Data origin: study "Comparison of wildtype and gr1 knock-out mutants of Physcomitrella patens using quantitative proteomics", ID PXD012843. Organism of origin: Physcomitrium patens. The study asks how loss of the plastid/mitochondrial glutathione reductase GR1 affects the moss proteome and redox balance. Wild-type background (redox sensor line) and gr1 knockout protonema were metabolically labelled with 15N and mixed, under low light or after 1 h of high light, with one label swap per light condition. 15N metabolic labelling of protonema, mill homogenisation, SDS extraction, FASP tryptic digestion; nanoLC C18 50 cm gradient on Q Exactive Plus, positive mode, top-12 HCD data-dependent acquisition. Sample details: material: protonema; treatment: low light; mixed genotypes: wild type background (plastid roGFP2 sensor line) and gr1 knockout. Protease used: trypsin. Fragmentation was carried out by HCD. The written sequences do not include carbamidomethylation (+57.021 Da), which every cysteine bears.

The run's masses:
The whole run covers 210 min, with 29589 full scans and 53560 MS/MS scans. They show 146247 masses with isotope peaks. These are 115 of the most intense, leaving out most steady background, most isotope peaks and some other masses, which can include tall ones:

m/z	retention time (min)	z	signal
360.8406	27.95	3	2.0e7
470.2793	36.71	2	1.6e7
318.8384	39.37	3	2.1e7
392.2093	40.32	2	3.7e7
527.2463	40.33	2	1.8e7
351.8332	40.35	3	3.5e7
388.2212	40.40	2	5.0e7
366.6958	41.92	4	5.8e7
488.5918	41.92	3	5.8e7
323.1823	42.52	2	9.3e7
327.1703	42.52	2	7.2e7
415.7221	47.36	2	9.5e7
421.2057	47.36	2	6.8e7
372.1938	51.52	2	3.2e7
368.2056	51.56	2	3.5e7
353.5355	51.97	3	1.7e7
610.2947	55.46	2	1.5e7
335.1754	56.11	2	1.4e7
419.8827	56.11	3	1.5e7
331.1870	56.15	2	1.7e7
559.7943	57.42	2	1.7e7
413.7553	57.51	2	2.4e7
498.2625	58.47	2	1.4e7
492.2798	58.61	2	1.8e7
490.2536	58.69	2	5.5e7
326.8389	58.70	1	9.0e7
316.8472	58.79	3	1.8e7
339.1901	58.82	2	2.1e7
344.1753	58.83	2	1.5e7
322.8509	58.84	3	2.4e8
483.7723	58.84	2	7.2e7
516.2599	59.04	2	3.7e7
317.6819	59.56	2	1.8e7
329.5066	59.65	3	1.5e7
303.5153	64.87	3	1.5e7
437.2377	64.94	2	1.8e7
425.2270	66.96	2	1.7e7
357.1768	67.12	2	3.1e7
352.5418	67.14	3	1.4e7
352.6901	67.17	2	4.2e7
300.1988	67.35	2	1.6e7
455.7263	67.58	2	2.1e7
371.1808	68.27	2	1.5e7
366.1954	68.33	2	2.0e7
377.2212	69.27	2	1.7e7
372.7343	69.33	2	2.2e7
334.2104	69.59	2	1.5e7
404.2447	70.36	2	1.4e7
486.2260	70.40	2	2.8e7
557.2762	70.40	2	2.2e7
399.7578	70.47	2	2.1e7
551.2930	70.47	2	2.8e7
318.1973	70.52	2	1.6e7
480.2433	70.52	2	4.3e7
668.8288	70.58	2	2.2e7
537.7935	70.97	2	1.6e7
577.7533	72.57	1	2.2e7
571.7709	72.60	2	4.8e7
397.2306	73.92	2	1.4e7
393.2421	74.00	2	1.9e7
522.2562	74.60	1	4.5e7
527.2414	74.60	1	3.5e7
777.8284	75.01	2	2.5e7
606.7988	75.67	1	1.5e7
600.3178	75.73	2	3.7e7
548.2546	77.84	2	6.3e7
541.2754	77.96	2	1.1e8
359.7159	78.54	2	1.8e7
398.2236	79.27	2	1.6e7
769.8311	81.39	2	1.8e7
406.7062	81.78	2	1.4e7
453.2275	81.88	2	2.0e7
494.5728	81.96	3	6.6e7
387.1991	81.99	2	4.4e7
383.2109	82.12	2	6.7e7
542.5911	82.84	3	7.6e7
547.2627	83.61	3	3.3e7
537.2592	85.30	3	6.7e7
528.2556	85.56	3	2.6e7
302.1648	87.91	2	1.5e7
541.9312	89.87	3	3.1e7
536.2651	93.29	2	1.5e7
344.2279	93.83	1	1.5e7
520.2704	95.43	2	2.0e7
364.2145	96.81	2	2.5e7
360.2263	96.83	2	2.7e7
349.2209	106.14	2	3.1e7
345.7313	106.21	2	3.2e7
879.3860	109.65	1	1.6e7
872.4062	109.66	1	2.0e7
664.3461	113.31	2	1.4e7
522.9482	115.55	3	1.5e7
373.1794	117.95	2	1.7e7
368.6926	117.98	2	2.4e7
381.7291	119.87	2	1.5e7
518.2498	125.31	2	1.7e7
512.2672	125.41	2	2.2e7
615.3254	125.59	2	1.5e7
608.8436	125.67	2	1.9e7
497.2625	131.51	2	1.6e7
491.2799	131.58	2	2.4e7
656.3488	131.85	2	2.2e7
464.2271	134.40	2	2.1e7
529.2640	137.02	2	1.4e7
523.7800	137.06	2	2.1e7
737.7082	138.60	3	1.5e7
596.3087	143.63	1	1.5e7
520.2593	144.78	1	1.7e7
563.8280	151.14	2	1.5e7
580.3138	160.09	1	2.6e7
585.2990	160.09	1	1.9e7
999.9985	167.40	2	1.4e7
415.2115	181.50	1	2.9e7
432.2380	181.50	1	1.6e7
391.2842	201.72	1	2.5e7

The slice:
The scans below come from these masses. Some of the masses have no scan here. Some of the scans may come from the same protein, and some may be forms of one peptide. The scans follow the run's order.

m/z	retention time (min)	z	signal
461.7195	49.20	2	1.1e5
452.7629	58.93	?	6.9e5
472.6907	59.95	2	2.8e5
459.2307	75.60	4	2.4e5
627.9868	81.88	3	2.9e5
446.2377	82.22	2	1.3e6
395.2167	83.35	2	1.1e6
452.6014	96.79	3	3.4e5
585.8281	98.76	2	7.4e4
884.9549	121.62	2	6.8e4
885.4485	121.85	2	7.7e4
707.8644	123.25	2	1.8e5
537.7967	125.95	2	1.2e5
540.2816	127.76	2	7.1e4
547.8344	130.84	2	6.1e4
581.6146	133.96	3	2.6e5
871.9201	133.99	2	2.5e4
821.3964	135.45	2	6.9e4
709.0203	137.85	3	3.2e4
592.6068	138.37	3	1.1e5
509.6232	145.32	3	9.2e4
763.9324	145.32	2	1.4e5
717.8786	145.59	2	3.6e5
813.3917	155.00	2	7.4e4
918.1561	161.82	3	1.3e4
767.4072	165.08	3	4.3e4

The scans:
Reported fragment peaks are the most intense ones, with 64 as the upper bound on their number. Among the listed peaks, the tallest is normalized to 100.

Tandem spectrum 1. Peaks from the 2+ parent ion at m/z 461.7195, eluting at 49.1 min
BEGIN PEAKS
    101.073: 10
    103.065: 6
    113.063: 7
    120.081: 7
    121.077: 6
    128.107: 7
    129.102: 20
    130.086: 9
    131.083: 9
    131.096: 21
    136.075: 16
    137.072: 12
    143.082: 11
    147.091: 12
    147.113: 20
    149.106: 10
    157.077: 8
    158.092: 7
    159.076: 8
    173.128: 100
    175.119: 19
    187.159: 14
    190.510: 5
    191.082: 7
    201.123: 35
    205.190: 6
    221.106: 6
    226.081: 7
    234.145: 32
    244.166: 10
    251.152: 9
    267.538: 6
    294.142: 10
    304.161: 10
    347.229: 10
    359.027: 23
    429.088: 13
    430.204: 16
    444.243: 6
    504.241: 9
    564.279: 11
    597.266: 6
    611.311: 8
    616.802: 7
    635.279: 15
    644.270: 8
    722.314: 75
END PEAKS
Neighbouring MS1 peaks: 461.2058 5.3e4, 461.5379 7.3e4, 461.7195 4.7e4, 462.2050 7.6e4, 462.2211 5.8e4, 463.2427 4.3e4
Peak identities: 175.12 (y1), 304.16 (y2), 504.24 (y4), 635.28 (y5), 722.31 (y6), 201.12 (b2), 158.09 (y1-NH3), 173.13 (a2)
Proposed peptide: SISMAEER - very likely, 90%
Source protein: DUF1517 domain-containing protein (LOC112278023, A0A2K1IB78)

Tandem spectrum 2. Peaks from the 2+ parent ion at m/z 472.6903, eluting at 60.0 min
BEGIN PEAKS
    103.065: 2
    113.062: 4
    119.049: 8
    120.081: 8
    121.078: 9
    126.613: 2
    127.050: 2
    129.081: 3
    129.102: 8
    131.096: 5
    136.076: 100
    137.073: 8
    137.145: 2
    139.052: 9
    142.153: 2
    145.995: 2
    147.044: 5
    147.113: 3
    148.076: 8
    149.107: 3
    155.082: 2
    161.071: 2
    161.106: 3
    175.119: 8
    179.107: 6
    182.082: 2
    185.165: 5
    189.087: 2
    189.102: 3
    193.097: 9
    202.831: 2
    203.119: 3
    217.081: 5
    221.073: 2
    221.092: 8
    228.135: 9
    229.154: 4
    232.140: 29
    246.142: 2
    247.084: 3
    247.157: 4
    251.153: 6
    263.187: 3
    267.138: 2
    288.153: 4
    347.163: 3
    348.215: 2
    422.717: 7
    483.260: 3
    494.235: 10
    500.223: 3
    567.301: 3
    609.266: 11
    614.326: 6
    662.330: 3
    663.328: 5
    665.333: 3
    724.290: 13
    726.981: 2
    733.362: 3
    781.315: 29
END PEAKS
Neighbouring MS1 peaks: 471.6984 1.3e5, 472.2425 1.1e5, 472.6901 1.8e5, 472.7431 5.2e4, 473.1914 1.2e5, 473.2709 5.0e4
Peak identities: 175.12 (y1), 232.14 (y2), 347.16 (y3), 494.24 (y4), 609.27 (y5), 724.29 (y6), 781.32 (y7), 221.09 (b2), 193.10 (a2), 120.08 (immonium F), 136.08 (immonium Y)
Proposed peptide: YGDDFDGR - near certain, 99%
Source protein: Ferredoxin--NADP reductase, chloroplastic (LOC112272760, A0A2K1IXW5)

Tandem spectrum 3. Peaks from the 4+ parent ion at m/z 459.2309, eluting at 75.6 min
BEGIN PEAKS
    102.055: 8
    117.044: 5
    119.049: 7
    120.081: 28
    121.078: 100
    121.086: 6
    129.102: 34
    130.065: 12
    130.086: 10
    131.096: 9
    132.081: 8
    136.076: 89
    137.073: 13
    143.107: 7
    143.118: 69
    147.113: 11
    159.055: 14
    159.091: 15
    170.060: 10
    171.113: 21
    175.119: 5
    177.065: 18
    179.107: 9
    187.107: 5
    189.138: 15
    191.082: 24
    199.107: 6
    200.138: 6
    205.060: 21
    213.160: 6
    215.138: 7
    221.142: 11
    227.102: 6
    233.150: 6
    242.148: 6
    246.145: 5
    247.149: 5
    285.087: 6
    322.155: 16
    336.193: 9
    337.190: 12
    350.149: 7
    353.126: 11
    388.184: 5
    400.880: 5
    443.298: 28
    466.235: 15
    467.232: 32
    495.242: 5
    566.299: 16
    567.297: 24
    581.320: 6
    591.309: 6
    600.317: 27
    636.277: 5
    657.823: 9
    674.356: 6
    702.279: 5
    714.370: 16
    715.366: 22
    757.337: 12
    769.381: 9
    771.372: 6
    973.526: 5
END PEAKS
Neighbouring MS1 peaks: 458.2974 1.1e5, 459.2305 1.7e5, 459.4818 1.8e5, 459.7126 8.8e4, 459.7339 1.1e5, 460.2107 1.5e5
Peak identities: 147.11 (y1), 443.30 (y4), 973.53 (y9), 600.32 (y11^2), 657.82 (y12^2), 171.11 (b2), 129.10 (y1-H2O), 130.09 (y1-NH3), 591.31 (y11-H2O^2), 143.12 (a2), 102.06 (immonium E), 136.08 (immonium Y), 159.09 (immonium W)
Proposed peptide: AVYWDPETGKEDPAKK - very likely, 90%
Source protein: Ferredoxin--NADP reductase, chloroplastic (LOC112272760, A0A2K1IXW5)

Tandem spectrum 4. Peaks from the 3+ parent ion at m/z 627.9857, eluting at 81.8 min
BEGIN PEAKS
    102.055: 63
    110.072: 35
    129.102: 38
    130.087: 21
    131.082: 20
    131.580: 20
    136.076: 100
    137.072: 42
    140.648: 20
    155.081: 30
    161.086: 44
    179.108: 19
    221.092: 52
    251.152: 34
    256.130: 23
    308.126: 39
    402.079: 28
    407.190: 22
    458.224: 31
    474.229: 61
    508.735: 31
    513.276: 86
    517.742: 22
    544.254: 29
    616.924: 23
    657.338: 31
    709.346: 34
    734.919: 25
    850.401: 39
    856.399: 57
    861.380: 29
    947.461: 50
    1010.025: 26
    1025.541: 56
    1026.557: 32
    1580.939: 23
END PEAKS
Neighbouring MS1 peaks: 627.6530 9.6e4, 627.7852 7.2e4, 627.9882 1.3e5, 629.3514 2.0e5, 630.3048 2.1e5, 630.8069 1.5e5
Peak identities: 544.25 (y4), 657.34 (y5), 1025.54 (y9), 513.28 (y9^2), 458.22 (b4), 856.40 (b8), 129.10 (y1-H2O), 130.09 (y1-NH3), 709.35 (b7-H2O), 256.13 (internal PGT), 102.06 (immonium E), 110.07 (immonium H)
Proposed peptide: KAEEPATEPGTIIHMEK with an M+1 precursor - very likely, 90%
Source protein: Remorin C-terminal domain-containing protein (LOC112288769, A0A2K1JUP7)

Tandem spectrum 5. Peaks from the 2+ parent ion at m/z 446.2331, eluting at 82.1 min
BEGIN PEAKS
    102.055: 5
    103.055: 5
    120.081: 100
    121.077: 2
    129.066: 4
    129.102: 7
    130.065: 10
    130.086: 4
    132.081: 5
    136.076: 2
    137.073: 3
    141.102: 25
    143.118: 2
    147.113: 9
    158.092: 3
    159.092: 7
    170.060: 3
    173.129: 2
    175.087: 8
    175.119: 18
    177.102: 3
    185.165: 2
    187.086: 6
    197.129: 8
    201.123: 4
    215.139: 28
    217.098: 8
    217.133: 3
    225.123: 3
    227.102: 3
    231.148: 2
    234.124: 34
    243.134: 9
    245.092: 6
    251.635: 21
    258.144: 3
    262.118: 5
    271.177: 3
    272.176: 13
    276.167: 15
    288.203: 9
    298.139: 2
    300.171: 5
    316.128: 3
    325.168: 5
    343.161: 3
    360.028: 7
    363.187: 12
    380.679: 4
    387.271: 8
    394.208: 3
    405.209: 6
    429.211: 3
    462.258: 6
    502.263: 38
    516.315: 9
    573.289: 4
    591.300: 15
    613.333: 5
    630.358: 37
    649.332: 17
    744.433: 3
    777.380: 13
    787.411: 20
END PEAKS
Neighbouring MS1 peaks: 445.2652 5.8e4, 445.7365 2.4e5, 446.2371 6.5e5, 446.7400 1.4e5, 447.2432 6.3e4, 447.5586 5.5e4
Peak identities: 175.12 (y1), 276.17 (y2), 405.21 (y3), 502.26 (y4), 251.64 (y4^2), 649.33 (y5), 325.17 (y5^2), 243.13 (b2), 158.09 (y1-NH3), 225.12 (b2-H2O), 102.06 (a1), 215.14 (a2), 227.10 (internal PE), 120.08 (immonium F)
Proposed peptide: EIFPETR - near certain, 98%
Source protein: DUF1731 domain-containing protein (A0A7I4E3K8)

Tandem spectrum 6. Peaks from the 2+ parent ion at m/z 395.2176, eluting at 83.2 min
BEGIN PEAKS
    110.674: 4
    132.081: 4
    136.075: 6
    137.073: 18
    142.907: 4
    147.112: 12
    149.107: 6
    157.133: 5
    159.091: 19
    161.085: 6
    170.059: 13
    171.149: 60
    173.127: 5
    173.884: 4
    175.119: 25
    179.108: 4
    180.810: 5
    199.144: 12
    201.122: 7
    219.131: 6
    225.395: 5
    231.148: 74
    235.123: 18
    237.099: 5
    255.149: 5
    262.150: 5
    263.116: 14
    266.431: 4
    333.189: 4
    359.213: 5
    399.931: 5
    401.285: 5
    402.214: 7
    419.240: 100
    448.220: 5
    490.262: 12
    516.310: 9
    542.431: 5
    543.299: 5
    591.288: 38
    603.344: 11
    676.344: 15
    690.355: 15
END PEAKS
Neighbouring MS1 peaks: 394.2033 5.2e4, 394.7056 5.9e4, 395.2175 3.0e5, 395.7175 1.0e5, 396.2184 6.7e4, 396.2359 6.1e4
Peak identities: 175.12 (y1), 419.24 (y3), 591.29 (y5), 690.36 (y6), 199.14 (b2), 402.21 (y3-NH3), 171.15 (a2)
Proposed peptide: VVGDPFR - very likely, 90%
Source protein: Aldehyde dehydrogenase domain-containing protein (LOC112281305, A0A2K1KQU3)

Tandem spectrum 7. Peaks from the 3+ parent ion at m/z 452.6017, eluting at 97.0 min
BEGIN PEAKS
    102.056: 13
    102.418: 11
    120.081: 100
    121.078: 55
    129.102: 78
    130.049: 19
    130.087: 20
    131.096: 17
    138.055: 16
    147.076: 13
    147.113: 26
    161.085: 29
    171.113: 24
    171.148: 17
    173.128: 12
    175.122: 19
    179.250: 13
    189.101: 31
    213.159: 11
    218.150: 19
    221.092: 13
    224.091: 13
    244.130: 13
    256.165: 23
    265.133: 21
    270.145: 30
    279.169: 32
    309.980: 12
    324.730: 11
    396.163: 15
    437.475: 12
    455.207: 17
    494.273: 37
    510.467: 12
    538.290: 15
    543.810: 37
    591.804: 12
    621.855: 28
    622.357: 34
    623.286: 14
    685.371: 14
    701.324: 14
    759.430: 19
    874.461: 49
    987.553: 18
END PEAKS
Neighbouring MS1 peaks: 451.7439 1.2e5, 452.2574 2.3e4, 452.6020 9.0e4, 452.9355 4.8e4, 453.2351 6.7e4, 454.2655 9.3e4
Peak identities: 147.11 (y1), 218.15 (y2), 759.43 (y8), 874.46 (y9), 987.55 (y10), 494.27 (y10^2), 543.81 (y11^2), 621.86 (y13^2), 171.11 (b2), 129.10 (y1-H2O), 130.09 (y1-NH3), 256.17 (internal GVV), 622.36 (y13^2 isotope)
Proposed peptide: IGVVLDKDGGALAK - near certain, 99%
Source protein: DUF1731 domain-containing protein (A0A7I4E3K8)

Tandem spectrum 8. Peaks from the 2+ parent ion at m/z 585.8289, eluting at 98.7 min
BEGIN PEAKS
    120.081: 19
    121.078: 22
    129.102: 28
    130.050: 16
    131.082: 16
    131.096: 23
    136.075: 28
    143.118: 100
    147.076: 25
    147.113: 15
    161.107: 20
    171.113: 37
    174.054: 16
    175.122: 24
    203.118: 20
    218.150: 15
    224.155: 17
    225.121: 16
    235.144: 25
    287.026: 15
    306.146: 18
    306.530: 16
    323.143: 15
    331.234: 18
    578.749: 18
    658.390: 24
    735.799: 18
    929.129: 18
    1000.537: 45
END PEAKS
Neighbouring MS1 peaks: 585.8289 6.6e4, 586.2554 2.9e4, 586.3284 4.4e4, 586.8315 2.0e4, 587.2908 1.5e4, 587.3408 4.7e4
Peak identities: 147.11 (y1), 218.15 (y2), 331.23 (y3), 658.39 (y6), 1000.54 (y9), 171.11 (b2), 129.10 (y1-H2O), 143.12 (a2)
Proposed peptide: AVDNINNVLAK - very likely, 90%
Source protein: phosphopyruvate hydratase (LOC112277838, A0A2K1L4A6)

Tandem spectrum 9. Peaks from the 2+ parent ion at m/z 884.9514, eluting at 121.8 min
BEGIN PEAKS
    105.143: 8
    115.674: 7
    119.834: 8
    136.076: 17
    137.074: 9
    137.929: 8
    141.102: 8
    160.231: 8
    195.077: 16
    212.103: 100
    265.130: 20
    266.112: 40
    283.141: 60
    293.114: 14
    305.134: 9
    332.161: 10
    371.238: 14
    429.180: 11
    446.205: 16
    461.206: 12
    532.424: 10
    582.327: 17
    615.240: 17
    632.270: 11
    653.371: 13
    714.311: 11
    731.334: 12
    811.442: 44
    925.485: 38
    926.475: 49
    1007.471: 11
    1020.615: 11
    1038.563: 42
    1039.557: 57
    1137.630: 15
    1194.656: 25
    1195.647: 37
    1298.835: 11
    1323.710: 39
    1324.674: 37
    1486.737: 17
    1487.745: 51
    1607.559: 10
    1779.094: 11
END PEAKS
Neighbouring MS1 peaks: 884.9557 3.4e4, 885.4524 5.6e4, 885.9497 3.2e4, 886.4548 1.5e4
Peak identities: 371.24 (y3), 582.33 (y5), 653.37 (y6), 811.44 (y8), 925.49 (y9), 1038.56 (y10), 1137.63 (y11), 1194.66 (y12), 1323.71 (y13), 1486.74 (y14), 212.10 (b2), 283.14 (b3), 446.21 (b4), 632.27 (b6), 731.33 (b7), 195.08 (b2-NH3), 265.13 (b3-H2O), 266.11 (b3-NH3), 429.18 (b4-NH3), 615.24 (b6-NH3), 714.31 (b7-NH3), 293.11 (internal YE), 332.16 (internal PAY), 136.08 (immonium Y)
Proposed peptide: NPAYEGVINGTAPNPVR - near certain, 99%
Source protein: DUF1731 domain-containing protein (A0A7I4E3K8)

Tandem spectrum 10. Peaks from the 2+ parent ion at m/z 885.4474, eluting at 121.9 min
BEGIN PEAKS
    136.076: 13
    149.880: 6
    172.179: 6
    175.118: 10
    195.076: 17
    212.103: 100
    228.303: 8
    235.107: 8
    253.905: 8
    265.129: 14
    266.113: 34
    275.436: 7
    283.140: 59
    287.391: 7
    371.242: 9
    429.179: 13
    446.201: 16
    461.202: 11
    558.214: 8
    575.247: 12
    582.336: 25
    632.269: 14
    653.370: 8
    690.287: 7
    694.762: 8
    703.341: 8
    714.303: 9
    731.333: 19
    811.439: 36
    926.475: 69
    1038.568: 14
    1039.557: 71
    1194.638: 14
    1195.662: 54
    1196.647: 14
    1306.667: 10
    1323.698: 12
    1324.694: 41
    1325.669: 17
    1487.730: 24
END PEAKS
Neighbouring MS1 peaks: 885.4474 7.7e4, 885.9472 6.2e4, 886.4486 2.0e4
Relative to scan 9, the neutral mass is about 0.99 Da heavier. The peaks in common include that scan's b3, b4, b6, b7, y3, y5, y6 and y8. Moved by the same mass: scan 9's y9 to 926.48, y10 to 1039.56, y12 to 1195.66, y13 to 1324.69, y14 to 1487.73.
Peak identities: 175.12 (y1), 371.24 (y3), 582.34 (y5), 653.37 (y6), 811.44 (y8), 926.48 (y9), 1039.56 (y10), 1195.66 (y12), 1324.69 (y13), 1487.73 (y14), 212.10 (b2), 283.14 (b3), 446.20 (b4), 575.25 (b5), 632.27 (b6), 731.33 (b7), 1306.67 (y13-H2O), 195.08 (b2-NH3), 265.13 (b3-H2O), 266.11 (b3-NH3), 429.18 (b4-NH3), 558.21 (b5-NH3), 714.30 (b7-NH3), 703.34 (a7), 235.11 (internal AY), 461.20 (internal PAYE), 136.08 (immonium Y)
Proposed peptide: NPAYEGVIN[+0.9840]GTAPNPVR - near certain, 99%
Source protein: DUF1731 domain-containing protein (A0A7I4E3K8)

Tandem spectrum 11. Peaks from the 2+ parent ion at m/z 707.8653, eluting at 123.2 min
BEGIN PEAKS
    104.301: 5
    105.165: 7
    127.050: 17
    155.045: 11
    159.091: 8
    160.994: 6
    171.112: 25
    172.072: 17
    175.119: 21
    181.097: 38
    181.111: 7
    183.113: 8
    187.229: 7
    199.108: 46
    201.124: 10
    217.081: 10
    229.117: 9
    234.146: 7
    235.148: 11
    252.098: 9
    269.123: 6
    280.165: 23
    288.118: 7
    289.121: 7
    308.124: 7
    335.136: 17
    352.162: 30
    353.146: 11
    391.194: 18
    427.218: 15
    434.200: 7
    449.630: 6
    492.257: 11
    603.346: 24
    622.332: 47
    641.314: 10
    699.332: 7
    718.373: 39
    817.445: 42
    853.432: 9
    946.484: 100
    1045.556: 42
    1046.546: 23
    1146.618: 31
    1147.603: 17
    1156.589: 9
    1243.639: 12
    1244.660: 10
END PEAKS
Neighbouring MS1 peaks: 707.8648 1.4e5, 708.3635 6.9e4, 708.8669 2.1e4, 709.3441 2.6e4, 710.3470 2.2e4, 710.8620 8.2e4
Peak identities: 175.12 (y1), 391.19 (y3), 603.35 (y5), 718.37 (y6), 817.45 (y7), 946.48 (y8), 1045.56 (y9), 622.33 (y11^2), 172.07 (b2), 269.12 (b3), 155.05 (b2-NH3), 252.10 (b3-NH3), 352.16 (b4-H2O), 353.15 (b4-NH3), 171.11 (internal PT-CO), 181.10 (internal PT-H2O), 183.11 (internal TV-H2O), 199.11 (internal PT), 201.12 (internal TV), 217.08 (internal TD), 229.12 (internal VE), 427.22 (internal PTVE), 641.31 (internal PTVEVD)
Proposed peptide: GNPTVEVDLVTDR - near certain, 99%
Source protein: phosphopyruvate hydratase (LOC112277838, A0A2K1L4A6)

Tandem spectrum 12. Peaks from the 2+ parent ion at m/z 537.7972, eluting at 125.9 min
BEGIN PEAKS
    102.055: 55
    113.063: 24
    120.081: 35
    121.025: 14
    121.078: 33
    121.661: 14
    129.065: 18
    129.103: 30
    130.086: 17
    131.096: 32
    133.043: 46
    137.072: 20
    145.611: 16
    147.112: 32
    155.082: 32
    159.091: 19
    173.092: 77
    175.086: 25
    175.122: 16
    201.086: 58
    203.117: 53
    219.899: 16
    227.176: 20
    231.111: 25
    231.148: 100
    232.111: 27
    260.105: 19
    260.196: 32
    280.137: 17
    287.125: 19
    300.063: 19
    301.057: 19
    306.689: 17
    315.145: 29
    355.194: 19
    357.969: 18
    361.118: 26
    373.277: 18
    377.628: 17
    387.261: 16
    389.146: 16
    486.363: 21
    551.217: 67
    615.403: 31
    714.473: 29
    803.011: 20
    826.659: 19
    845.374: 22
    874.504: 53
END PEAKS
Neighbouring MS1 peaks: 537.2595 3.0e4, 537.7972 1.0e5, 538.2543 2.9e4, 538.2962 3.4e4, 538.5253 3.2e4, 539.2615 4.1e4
Peak identities: 147.11 (y1), 260.20 (y2), 373.28 (y3), 486.36 (y4), 615.40 (y5), 714.47 (y6), 874.50 (y7), 201.09 (b2), 361.12 (b3), 129.10 (y1-H2O), 130.09 (y1-NH3), 173.09 (a2), 389.15 (internal ECV), 102.06 (immonium E), 133.04 (immonium C(cam))
Proposed peptide: AECVELLLK - near certain, 99%
Source protein: STI1/HOP DP domain-containing protein (LOC112285686, A9RGG9)

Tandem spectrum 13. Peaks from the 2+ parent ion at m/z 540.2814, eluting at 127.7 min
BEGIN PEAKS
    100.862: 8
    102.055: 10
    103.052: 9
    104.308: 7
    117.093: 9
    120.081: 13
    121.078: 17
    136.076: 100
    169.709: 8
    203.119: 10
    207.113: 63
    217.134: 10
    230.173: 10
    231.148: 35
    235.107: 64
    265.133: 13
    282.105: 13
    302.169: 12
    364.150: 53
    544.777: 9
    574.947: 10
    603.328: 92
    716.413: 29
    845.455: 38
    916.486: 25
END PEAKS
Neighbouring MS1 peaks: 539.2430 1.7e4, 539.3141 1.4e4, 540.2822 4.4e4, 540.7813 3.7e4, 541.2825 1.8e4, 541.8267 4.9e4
Peak identities: 603.33 (y5), 302.17 (y5^2), 716.41 (y6), 845.46 (y7), 916.49 (y8), 235.11 (b2), 364.15 (b3), 207.11 (a2), 102.06 (immonium E), 136.08 (immonium Y)
Proposed peptide: YAELPLMSR - near certain, 99%
Source protein: Aldehyde dehydrogenase domain-containing protein (LOC112281305, A0A2K1KQU3)

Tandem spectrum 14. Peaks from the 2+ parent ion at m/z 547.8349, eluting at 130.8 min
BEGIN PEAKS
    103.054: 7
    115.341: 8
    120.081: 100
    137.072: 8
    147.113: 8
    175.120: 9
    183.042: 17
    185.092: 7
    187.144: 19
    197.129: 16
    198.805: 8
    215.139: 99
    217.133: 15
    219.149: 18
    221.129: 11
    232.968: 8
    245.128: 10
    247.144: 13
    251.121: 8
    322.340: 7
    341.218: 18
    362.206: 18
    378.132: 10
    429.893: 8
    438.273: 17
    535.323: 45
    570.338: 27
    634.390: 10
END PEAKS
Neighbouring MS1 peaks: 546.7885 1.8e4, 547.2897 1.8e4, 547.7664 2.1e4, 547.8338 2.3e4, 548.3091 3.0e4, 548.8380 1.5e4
Peak identities: 147.11 (y1), 341.22 (y3), 438.27 (y4), 535.32 (y5), 634.39 (y6), 215.14 (b2), 362.21 (b3), 197.13 (b2-H2O), 187.14 (a2), 219.15 (internal FV-CO), 247.14 (internal FV), 120.08 (immonium F)
Proposed peptide: ITFVVPPPPK - near certain, 99%
Source protein: tripeptidyl-peptidase II (LOC112284251, A0A2K1KCP0)

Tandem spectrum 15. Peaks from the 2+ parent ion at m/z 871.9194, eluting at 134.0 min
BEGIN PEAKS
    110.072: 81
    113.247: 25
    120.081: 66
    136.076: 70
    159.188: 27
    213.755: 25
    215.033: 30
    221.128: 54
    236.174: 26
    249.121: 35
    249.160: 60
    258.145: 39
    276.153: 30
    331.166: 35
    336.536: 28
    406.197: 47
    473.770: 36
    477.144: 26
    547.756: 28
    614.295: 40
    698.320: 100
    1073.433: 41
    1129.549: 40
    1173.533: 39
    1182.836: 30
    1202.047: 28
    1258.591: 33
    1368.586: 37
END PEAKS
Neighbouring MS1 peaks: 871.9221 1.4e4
Peak identities: 276.15 (y2), 1129.55 (y9), 1258.59 (y10), 698.32 (y11^2), 249.12 (b2), 614.30 (b5), 1368.59 (b11), 258.15 (y2-H2O), 221.13 (a2), 110.07 (immonium H), 120.08 (immonium F), 136.08 (immonium Y)
Proposed peptide: TFVHESIYDEFVEK - very likely, 90%
Source protein: Aldehyde dehydrogenase domain-containing protein (LOC112281305, A0A2K1KQU3)

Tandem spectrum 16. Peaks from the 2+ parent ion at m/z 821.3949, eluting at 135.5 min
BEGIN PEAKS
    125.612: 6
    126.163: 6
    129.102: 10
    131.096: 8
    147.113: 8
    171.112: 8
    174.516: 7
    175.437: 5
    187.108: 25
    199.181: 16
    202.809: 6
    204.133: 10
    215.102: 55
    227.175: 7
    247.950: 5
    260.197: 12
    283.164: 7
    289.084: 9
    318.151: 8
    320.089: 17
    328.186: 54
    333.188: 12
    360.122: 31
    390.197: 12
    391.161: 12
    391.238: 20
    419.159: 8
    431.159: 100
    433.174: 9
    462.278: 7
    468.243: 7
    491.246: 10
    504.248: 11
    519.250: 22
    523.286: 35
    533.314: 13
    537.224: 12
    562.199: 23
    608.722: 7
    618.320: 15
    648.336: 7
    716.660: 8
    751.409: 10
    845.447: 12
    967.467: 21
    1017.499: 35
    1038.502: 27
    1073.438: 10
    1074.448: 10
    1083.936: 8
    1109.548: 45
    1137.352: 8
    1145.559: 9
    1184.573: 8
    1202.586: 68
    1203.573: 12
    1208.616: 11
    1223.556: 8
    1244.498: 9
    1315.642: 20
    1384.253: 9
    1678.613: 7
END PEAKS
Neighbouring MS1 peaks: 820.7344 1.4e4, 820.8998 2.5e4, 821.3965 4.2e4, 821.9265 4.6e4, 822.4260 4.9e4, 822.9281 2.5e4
Peak identities: 147.11 (y1), 204.13 (y2), 390.20 (y4), 491.25 (y5), 751.41 (y7), 967.47 (y9), 1038.50 (y10), 1109.55 (y11), 1208.62 (y12), 171.11 (b2), 318.15 (b3), 433.17 (b4), 129.10 (y1-H2O), 187.11 (y2-NH3), 468.24 (b5-CH4SO)
Proposed peptide: IGM[+15.9949]DVAASEFLTADGK with an M+1 precursor - near certain, 99%
Source protein: phosphopyruvate hydratase (LOC112277838, A0A2K1L4A6)

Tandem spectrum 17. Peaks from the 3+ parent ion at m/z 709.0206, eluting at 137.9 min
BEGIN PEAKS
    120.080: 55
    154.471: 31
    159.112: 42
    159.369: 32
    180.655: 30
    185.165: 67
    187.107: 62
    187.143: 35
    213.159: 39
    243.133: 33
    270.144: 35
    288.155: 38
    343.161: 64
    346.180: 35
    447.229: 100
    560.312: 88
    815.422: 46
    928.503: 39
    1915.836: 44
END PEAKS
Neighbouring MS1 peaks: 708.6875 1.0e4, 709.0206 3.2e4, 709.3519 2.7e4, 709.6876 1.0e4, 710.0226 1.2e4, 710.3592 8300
Peak identities: 346.18 (y4), 447.23 (y5), 560.31 (y6), 213.16 (b2), 185.17 (a2)
Proposed peptide: VLGYVESGM[+15.9949]EQGANLITGGGR with an M+1 precursor - toss-up, 60%; none of these - toss-up, 40%
Source protein: Aldehyde dehydrogenase domain-containing protein (LOC112281305, A0A2K1KQU3), if the peptide is right

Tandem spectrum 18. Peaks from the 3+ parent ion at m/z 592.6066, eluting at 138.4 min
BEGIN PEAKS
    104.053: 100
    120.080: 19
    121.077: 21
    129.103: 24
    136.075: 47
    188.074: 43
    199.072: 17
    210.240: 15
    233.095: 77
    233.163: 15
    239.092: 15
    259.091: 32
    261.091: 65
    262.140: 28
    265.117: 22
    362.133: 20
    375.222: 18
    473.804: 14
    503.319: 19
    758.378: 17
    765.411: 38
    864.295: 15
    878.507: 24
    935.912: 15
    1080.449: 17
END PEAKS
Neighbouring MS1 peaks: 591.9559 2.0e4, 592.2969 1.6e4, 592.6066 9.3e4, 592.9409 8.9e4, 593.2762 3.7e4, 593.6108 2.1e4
Peak identities: 262.14 (y2), 375.22 (y3), 503.32 (y4), 765.41 (y6), 878.51 (y7), 758.38 (y12^2), 261.09 (b2), 129.10 (y1-H2O), 233.10 (a2), 362.13 (a3), 259.09 (internal EE), 104.05 (immonium M), 120.08 (immonium F), 136.08 (immonium Y)
Proposed peptide: MEEYSEELFDKLDK - very likely, 90%
Source protein: Ferredoxin--NADP reductase, chloroplastic (LOC112272760, A0A2K1IXW5)

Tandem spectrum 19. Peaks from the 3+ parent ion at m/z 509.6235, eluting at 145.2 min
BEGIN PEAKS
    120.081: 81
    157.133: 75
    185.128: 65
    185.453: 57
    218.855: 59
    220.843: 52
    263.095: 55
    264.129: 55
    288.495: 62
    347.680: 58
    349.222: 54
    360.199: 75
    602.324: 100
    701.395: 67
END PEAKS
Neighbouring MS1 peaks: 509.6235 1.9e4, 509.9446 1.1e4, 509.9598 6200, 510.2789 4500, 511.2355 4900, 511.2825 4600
Peak identities: 360.20 (y3), 602.32 (y5), 701.40 (y6), 185.13 (b2), 157.13 (a2)
Proposed peptide: AILGEGATLVLEGQR - very likely, 90%
Source protein: DUF1731 domain-containing protein (A0A7I4E3K8)

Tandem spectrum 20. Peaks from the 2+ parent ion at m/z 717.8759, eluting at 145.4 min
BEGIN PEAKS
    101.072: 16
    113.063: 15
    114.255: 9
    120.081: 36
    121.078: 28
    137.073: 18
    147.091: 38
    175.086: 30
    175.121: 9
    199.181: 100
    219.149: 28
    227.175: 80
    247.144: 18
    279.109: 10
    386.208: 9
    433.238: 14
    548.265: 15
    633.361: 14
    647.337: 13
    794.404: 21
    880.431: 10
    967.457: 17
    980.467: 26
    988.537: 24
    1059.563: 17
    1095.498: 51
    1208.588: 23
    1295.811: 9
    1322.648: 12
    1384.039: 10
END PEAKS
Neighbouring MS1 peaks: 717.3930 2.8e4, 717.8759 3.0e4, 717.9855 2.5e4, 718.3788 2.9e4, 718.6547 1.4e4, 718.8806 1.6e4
Peak identities: 433.24 (y5), 548.27 (y6), 647.34 (y7), 794.40 (y8), 980.47 (y10), 1095.50 (y11), 1208.59 (y12), 227.18 (b2), 199.18 (a2), 219.15 (internal FV-CO), 247.14 (internal FV), 120.08 (immonium F)
Proposed peptide: LLIDGEFVDAASGK - near certain, 99%
Source protein: Aldehyde dehydrogenase domain-containing protein (LOC112281305, A0A2K1KQU3)

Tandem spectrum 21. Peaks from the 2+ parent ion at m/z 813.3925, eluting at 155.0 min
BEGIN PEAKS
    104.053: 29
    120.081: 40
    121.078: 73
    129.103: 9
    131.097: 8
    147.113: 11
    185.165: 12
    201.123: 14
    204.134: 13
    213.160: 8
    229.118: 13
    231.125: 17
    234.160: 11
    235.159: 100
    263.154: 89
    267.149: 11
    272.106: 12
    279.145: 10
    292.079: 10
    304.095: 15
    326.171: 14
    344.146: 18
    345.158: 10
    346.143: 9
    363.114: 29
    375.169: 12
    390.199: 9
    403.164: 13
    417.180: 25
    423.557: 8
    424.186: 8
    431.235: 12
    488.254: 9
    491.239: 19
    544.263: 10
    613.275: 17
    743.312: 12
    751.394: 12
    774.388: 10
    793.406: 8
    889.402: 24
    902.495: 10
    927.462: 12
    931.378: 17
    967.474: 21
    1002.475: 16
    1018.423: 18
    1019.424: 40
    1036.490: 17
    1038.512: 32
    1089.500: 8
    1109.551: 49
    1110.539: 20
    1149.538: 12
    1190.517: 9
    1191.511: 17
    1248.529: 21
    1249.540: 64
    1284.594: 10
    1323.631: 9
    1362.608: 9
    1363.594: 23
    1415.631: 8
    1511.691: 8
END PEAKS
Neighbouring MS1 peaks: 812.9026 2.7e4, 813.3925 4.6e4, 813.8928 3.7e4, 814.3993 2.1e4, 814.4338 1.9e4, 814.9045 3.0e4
Peak identities: 147.11 (y1), 204.13 (y2), 390.20 (y4), 491.24 (y5), 751.39 (y7), 967.47 (y9), 1038.51 (y10), 1109.55 (y11), 1323.63 (y13), 1511.69 (y15), 417.18 (b4), 129.10 (y1-H2O), 304.10 (internal GMD), 346.14 (internal MDV), 403.16 (internal GMDV), 104.05 (immonium M), 120.08 (immonium F)
Proposed peptide: IGMDVAASEFLTADGK with an M+1 precursor - very likely, 90%
Source protein: phosphopyruvate hydratase (LOC112277838, A0A2K1L4A6)

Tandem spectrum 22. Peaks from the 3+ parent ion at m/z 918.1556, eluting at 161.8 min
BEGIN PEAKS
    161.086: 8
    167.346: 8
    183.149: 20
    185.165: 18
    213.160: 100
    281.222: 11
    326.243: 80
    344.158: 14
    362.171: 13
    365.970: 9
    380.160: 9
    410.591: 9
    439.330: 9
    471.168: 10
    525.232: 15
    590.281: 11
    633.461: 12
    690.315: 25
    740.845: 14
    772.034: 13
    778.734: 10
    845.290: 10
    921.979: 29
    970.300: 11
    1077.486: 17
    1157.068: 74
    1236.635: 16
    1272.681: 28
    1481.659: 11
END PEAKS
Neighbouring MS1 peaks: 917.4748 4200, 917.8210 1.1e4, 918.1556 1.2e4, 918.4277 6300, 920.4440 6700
Peak identities: 1236.64 (y12), 921.98 (y18^2), 1157.07 (y22^2), 213.16 (b2), 326.24 (b3), 439.33 (b4), 185.17 (a2)
Proposed peptide: VLLLPEEDPSATHIMVATGTGIAPYR with an M+1 precursor - toss-up, 60%; none of these - toss-up, 40%
Source protein: Ferredoxin--NADP reductase, chloroplastic (LOC112272760, A0A2K1IXW5), if the peptide is right

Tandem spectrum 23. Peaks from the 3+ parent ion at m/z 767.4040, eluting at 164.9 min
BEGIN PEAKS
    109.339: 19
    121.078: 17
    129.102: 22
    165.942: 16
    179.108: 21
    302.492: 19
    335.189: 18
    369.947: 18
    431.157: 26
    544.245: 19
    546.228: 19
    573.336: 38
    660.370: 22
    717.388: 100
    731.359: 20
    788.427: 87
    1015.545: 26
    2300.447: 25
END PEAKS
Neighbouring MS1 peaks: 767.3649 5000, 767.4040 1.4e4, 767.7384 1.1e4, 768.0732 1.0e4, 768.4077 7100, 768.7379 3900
Peak identities: 573.34 (y5), 660.37 (y6), 717.39 (y7), 788.43 (y8), 1015.55 (y10), 431.16 (b3), 544.25 (b4)
Proposed peptide: WDELIQGSTGVVNLAGSPISTR - very likely, 90%
Source protein: DUF1731 domain-containing protein (A0A7I4E3K8)

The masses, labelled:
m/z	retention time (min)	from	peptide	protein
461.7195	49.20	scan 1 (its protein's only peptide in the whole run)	SISMAEER	DUF1517 domain-containing protein (A0A2K1IB78) (rests on one peptide)
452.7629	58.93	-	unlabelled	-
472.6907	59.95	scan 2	YGDDFDGR	Ferredoxin--NADP reductase, chloroplastic (A0A2K1IXW5)
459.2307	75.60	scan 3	AVYWDPETGKEDPAKK	Ferredoxin--NADP reductase, chloroplastic (A0A2K1IXW5)
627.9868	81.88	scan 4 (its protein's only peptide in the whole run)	KAEEPATEPGTIIHMEK with an M+1 precursor	Remorin C-terminal domain-containing protein (A0A2K1JUP7) (rests on one peptide)
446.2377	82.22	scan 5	EIFPETR	DUF1731 domain-containing protein (A0A7I4E3K8)
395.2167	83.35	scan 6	VVGDPFR	Aldehyde dehydrogenase domain-containing protein (A0A2K1KQU3)
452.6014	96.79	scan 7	IGVVLDKDGGALAK	DUF1731 domain-containing protein (A0A7I4E3K8)
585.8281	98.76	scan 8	AVDNINNVLAK	phosphopyruvate hydratase (A0A2K1L4A6)
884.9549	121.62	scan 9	NPAYEGVINGTAPNPVR	DUF1731 domain-containing protein (A0A7I4E3K8)
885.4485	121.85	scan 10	NPAYEGVIN[+0.9840]GTAPNPVR	DUF1731 domain-containing protein (A0A7I4E3K8)
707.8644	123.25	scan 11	GNPTVEVDLVTDR	phosphopyruvate hydratase (A0A2K1L4A6)
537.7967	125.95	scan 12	AECVELLLK	STI1/HOP DP domain-containing protein (A9RGG9)
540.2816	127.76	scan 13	YAELPLMSR	Aldehyde dehydrogenase domain-containing protein (A0A2K1KQU3)
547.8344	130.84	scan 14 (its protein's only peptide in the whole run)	ITFVVPPPPK	tripeptidyl-peptidase II (A0A2K1KCP0) (rests on one peptide)
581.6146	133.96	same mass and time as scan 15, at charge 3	TFVHESIYDEFVEK	Aldehyde dehydrogenase domain-containing protein (A0A2K1KQU3)
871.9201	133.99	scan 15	TFVHESIYDEFVEK	Aldehyde dehydrogenase domain-containing protein (A0A2K1KQU3)
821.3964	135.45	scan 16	IGM[+15.9949]DVAASEFLTADGK with an M+1 precursor	phosphopyruvate hydratase (A0A2K1L4A6)
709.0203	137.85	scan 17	VLGYVESGM[+15.9949]EQGANLITGGGR with an M+1 precursor (uncertain)	Aldehyde dehydrogenase domain-containing protein (A0A2K1KQU3), if the peptide is right
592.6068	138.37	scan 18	MEEYSEELFDKLDK	Ferredoxin--NADP reductase, chloroplastic (A0A2K1IXW5)
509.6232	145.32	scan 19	AILGEGATLVLEGQR	DUF1731 domain-containing protein (A0A7I4E3K8)
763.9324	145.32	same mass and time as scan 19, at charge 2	AILGEGATLVLEGQR	DUF1731 domain-containing protein (A0A7I4E3K8)
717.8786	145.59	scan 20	LLIDGEFVDAASGK	Aldehyde dehydrogenase domain-containing protein (A0A2K1KQU3)
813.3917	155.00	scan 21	IGMDVAASEFLTADGK with an M+1 precursor	phosphopyruvate hydratase (A0A2K1L4A6)
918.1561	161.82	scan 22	VLLLPEEDPSATHIMVATGTGIAPYR with an M+1 precursor (uncertain)	Ferredoxin--NADP reductase, chloroplastic (A0A2K1IXW5), if the peptide is right
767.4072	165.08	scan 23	WDELIQGSTGVVNLAGSPISTR	DUF1731 domain-containing protein (A0A7I4E3K8)

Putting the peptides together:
- Scans 2, 3 and 18: 3 peptides of Ferredoxin--NADP reductase, chloroplastic (LOC112272760, A0A2K1IXW5). These scans cover residues 171-178, 187-202 and 324-337 of its 386 residues. Scan 22 may belong here too.
- Scans 5, 7, 9, 10, 19 and 23: 5 peptides of DUF1731 domain-containing protein (A0A7I4E3K8). These scans cover residues 204-210, 222-243, 332-345, 383-399 and 426-440 of its 468 residues.
- Scans 6, 13, 15 and 20: 4 peptides of Aldehyde dehydrogenase domain-containing protein (LOC112281305, A0A2K1KQU3). These scans cover residues 57-70, 153-161, 342-355 and 364-370 of its 535 residues. Scan 17 may belong here too.
- Scans 8, 11, 16 and 21: 3 peptides of phosphopyruvate hydratase (LOC112277838, A0A2K1L4A6). These scans cover residues 74-86, 122-132 and 297-312 of its 488 residues.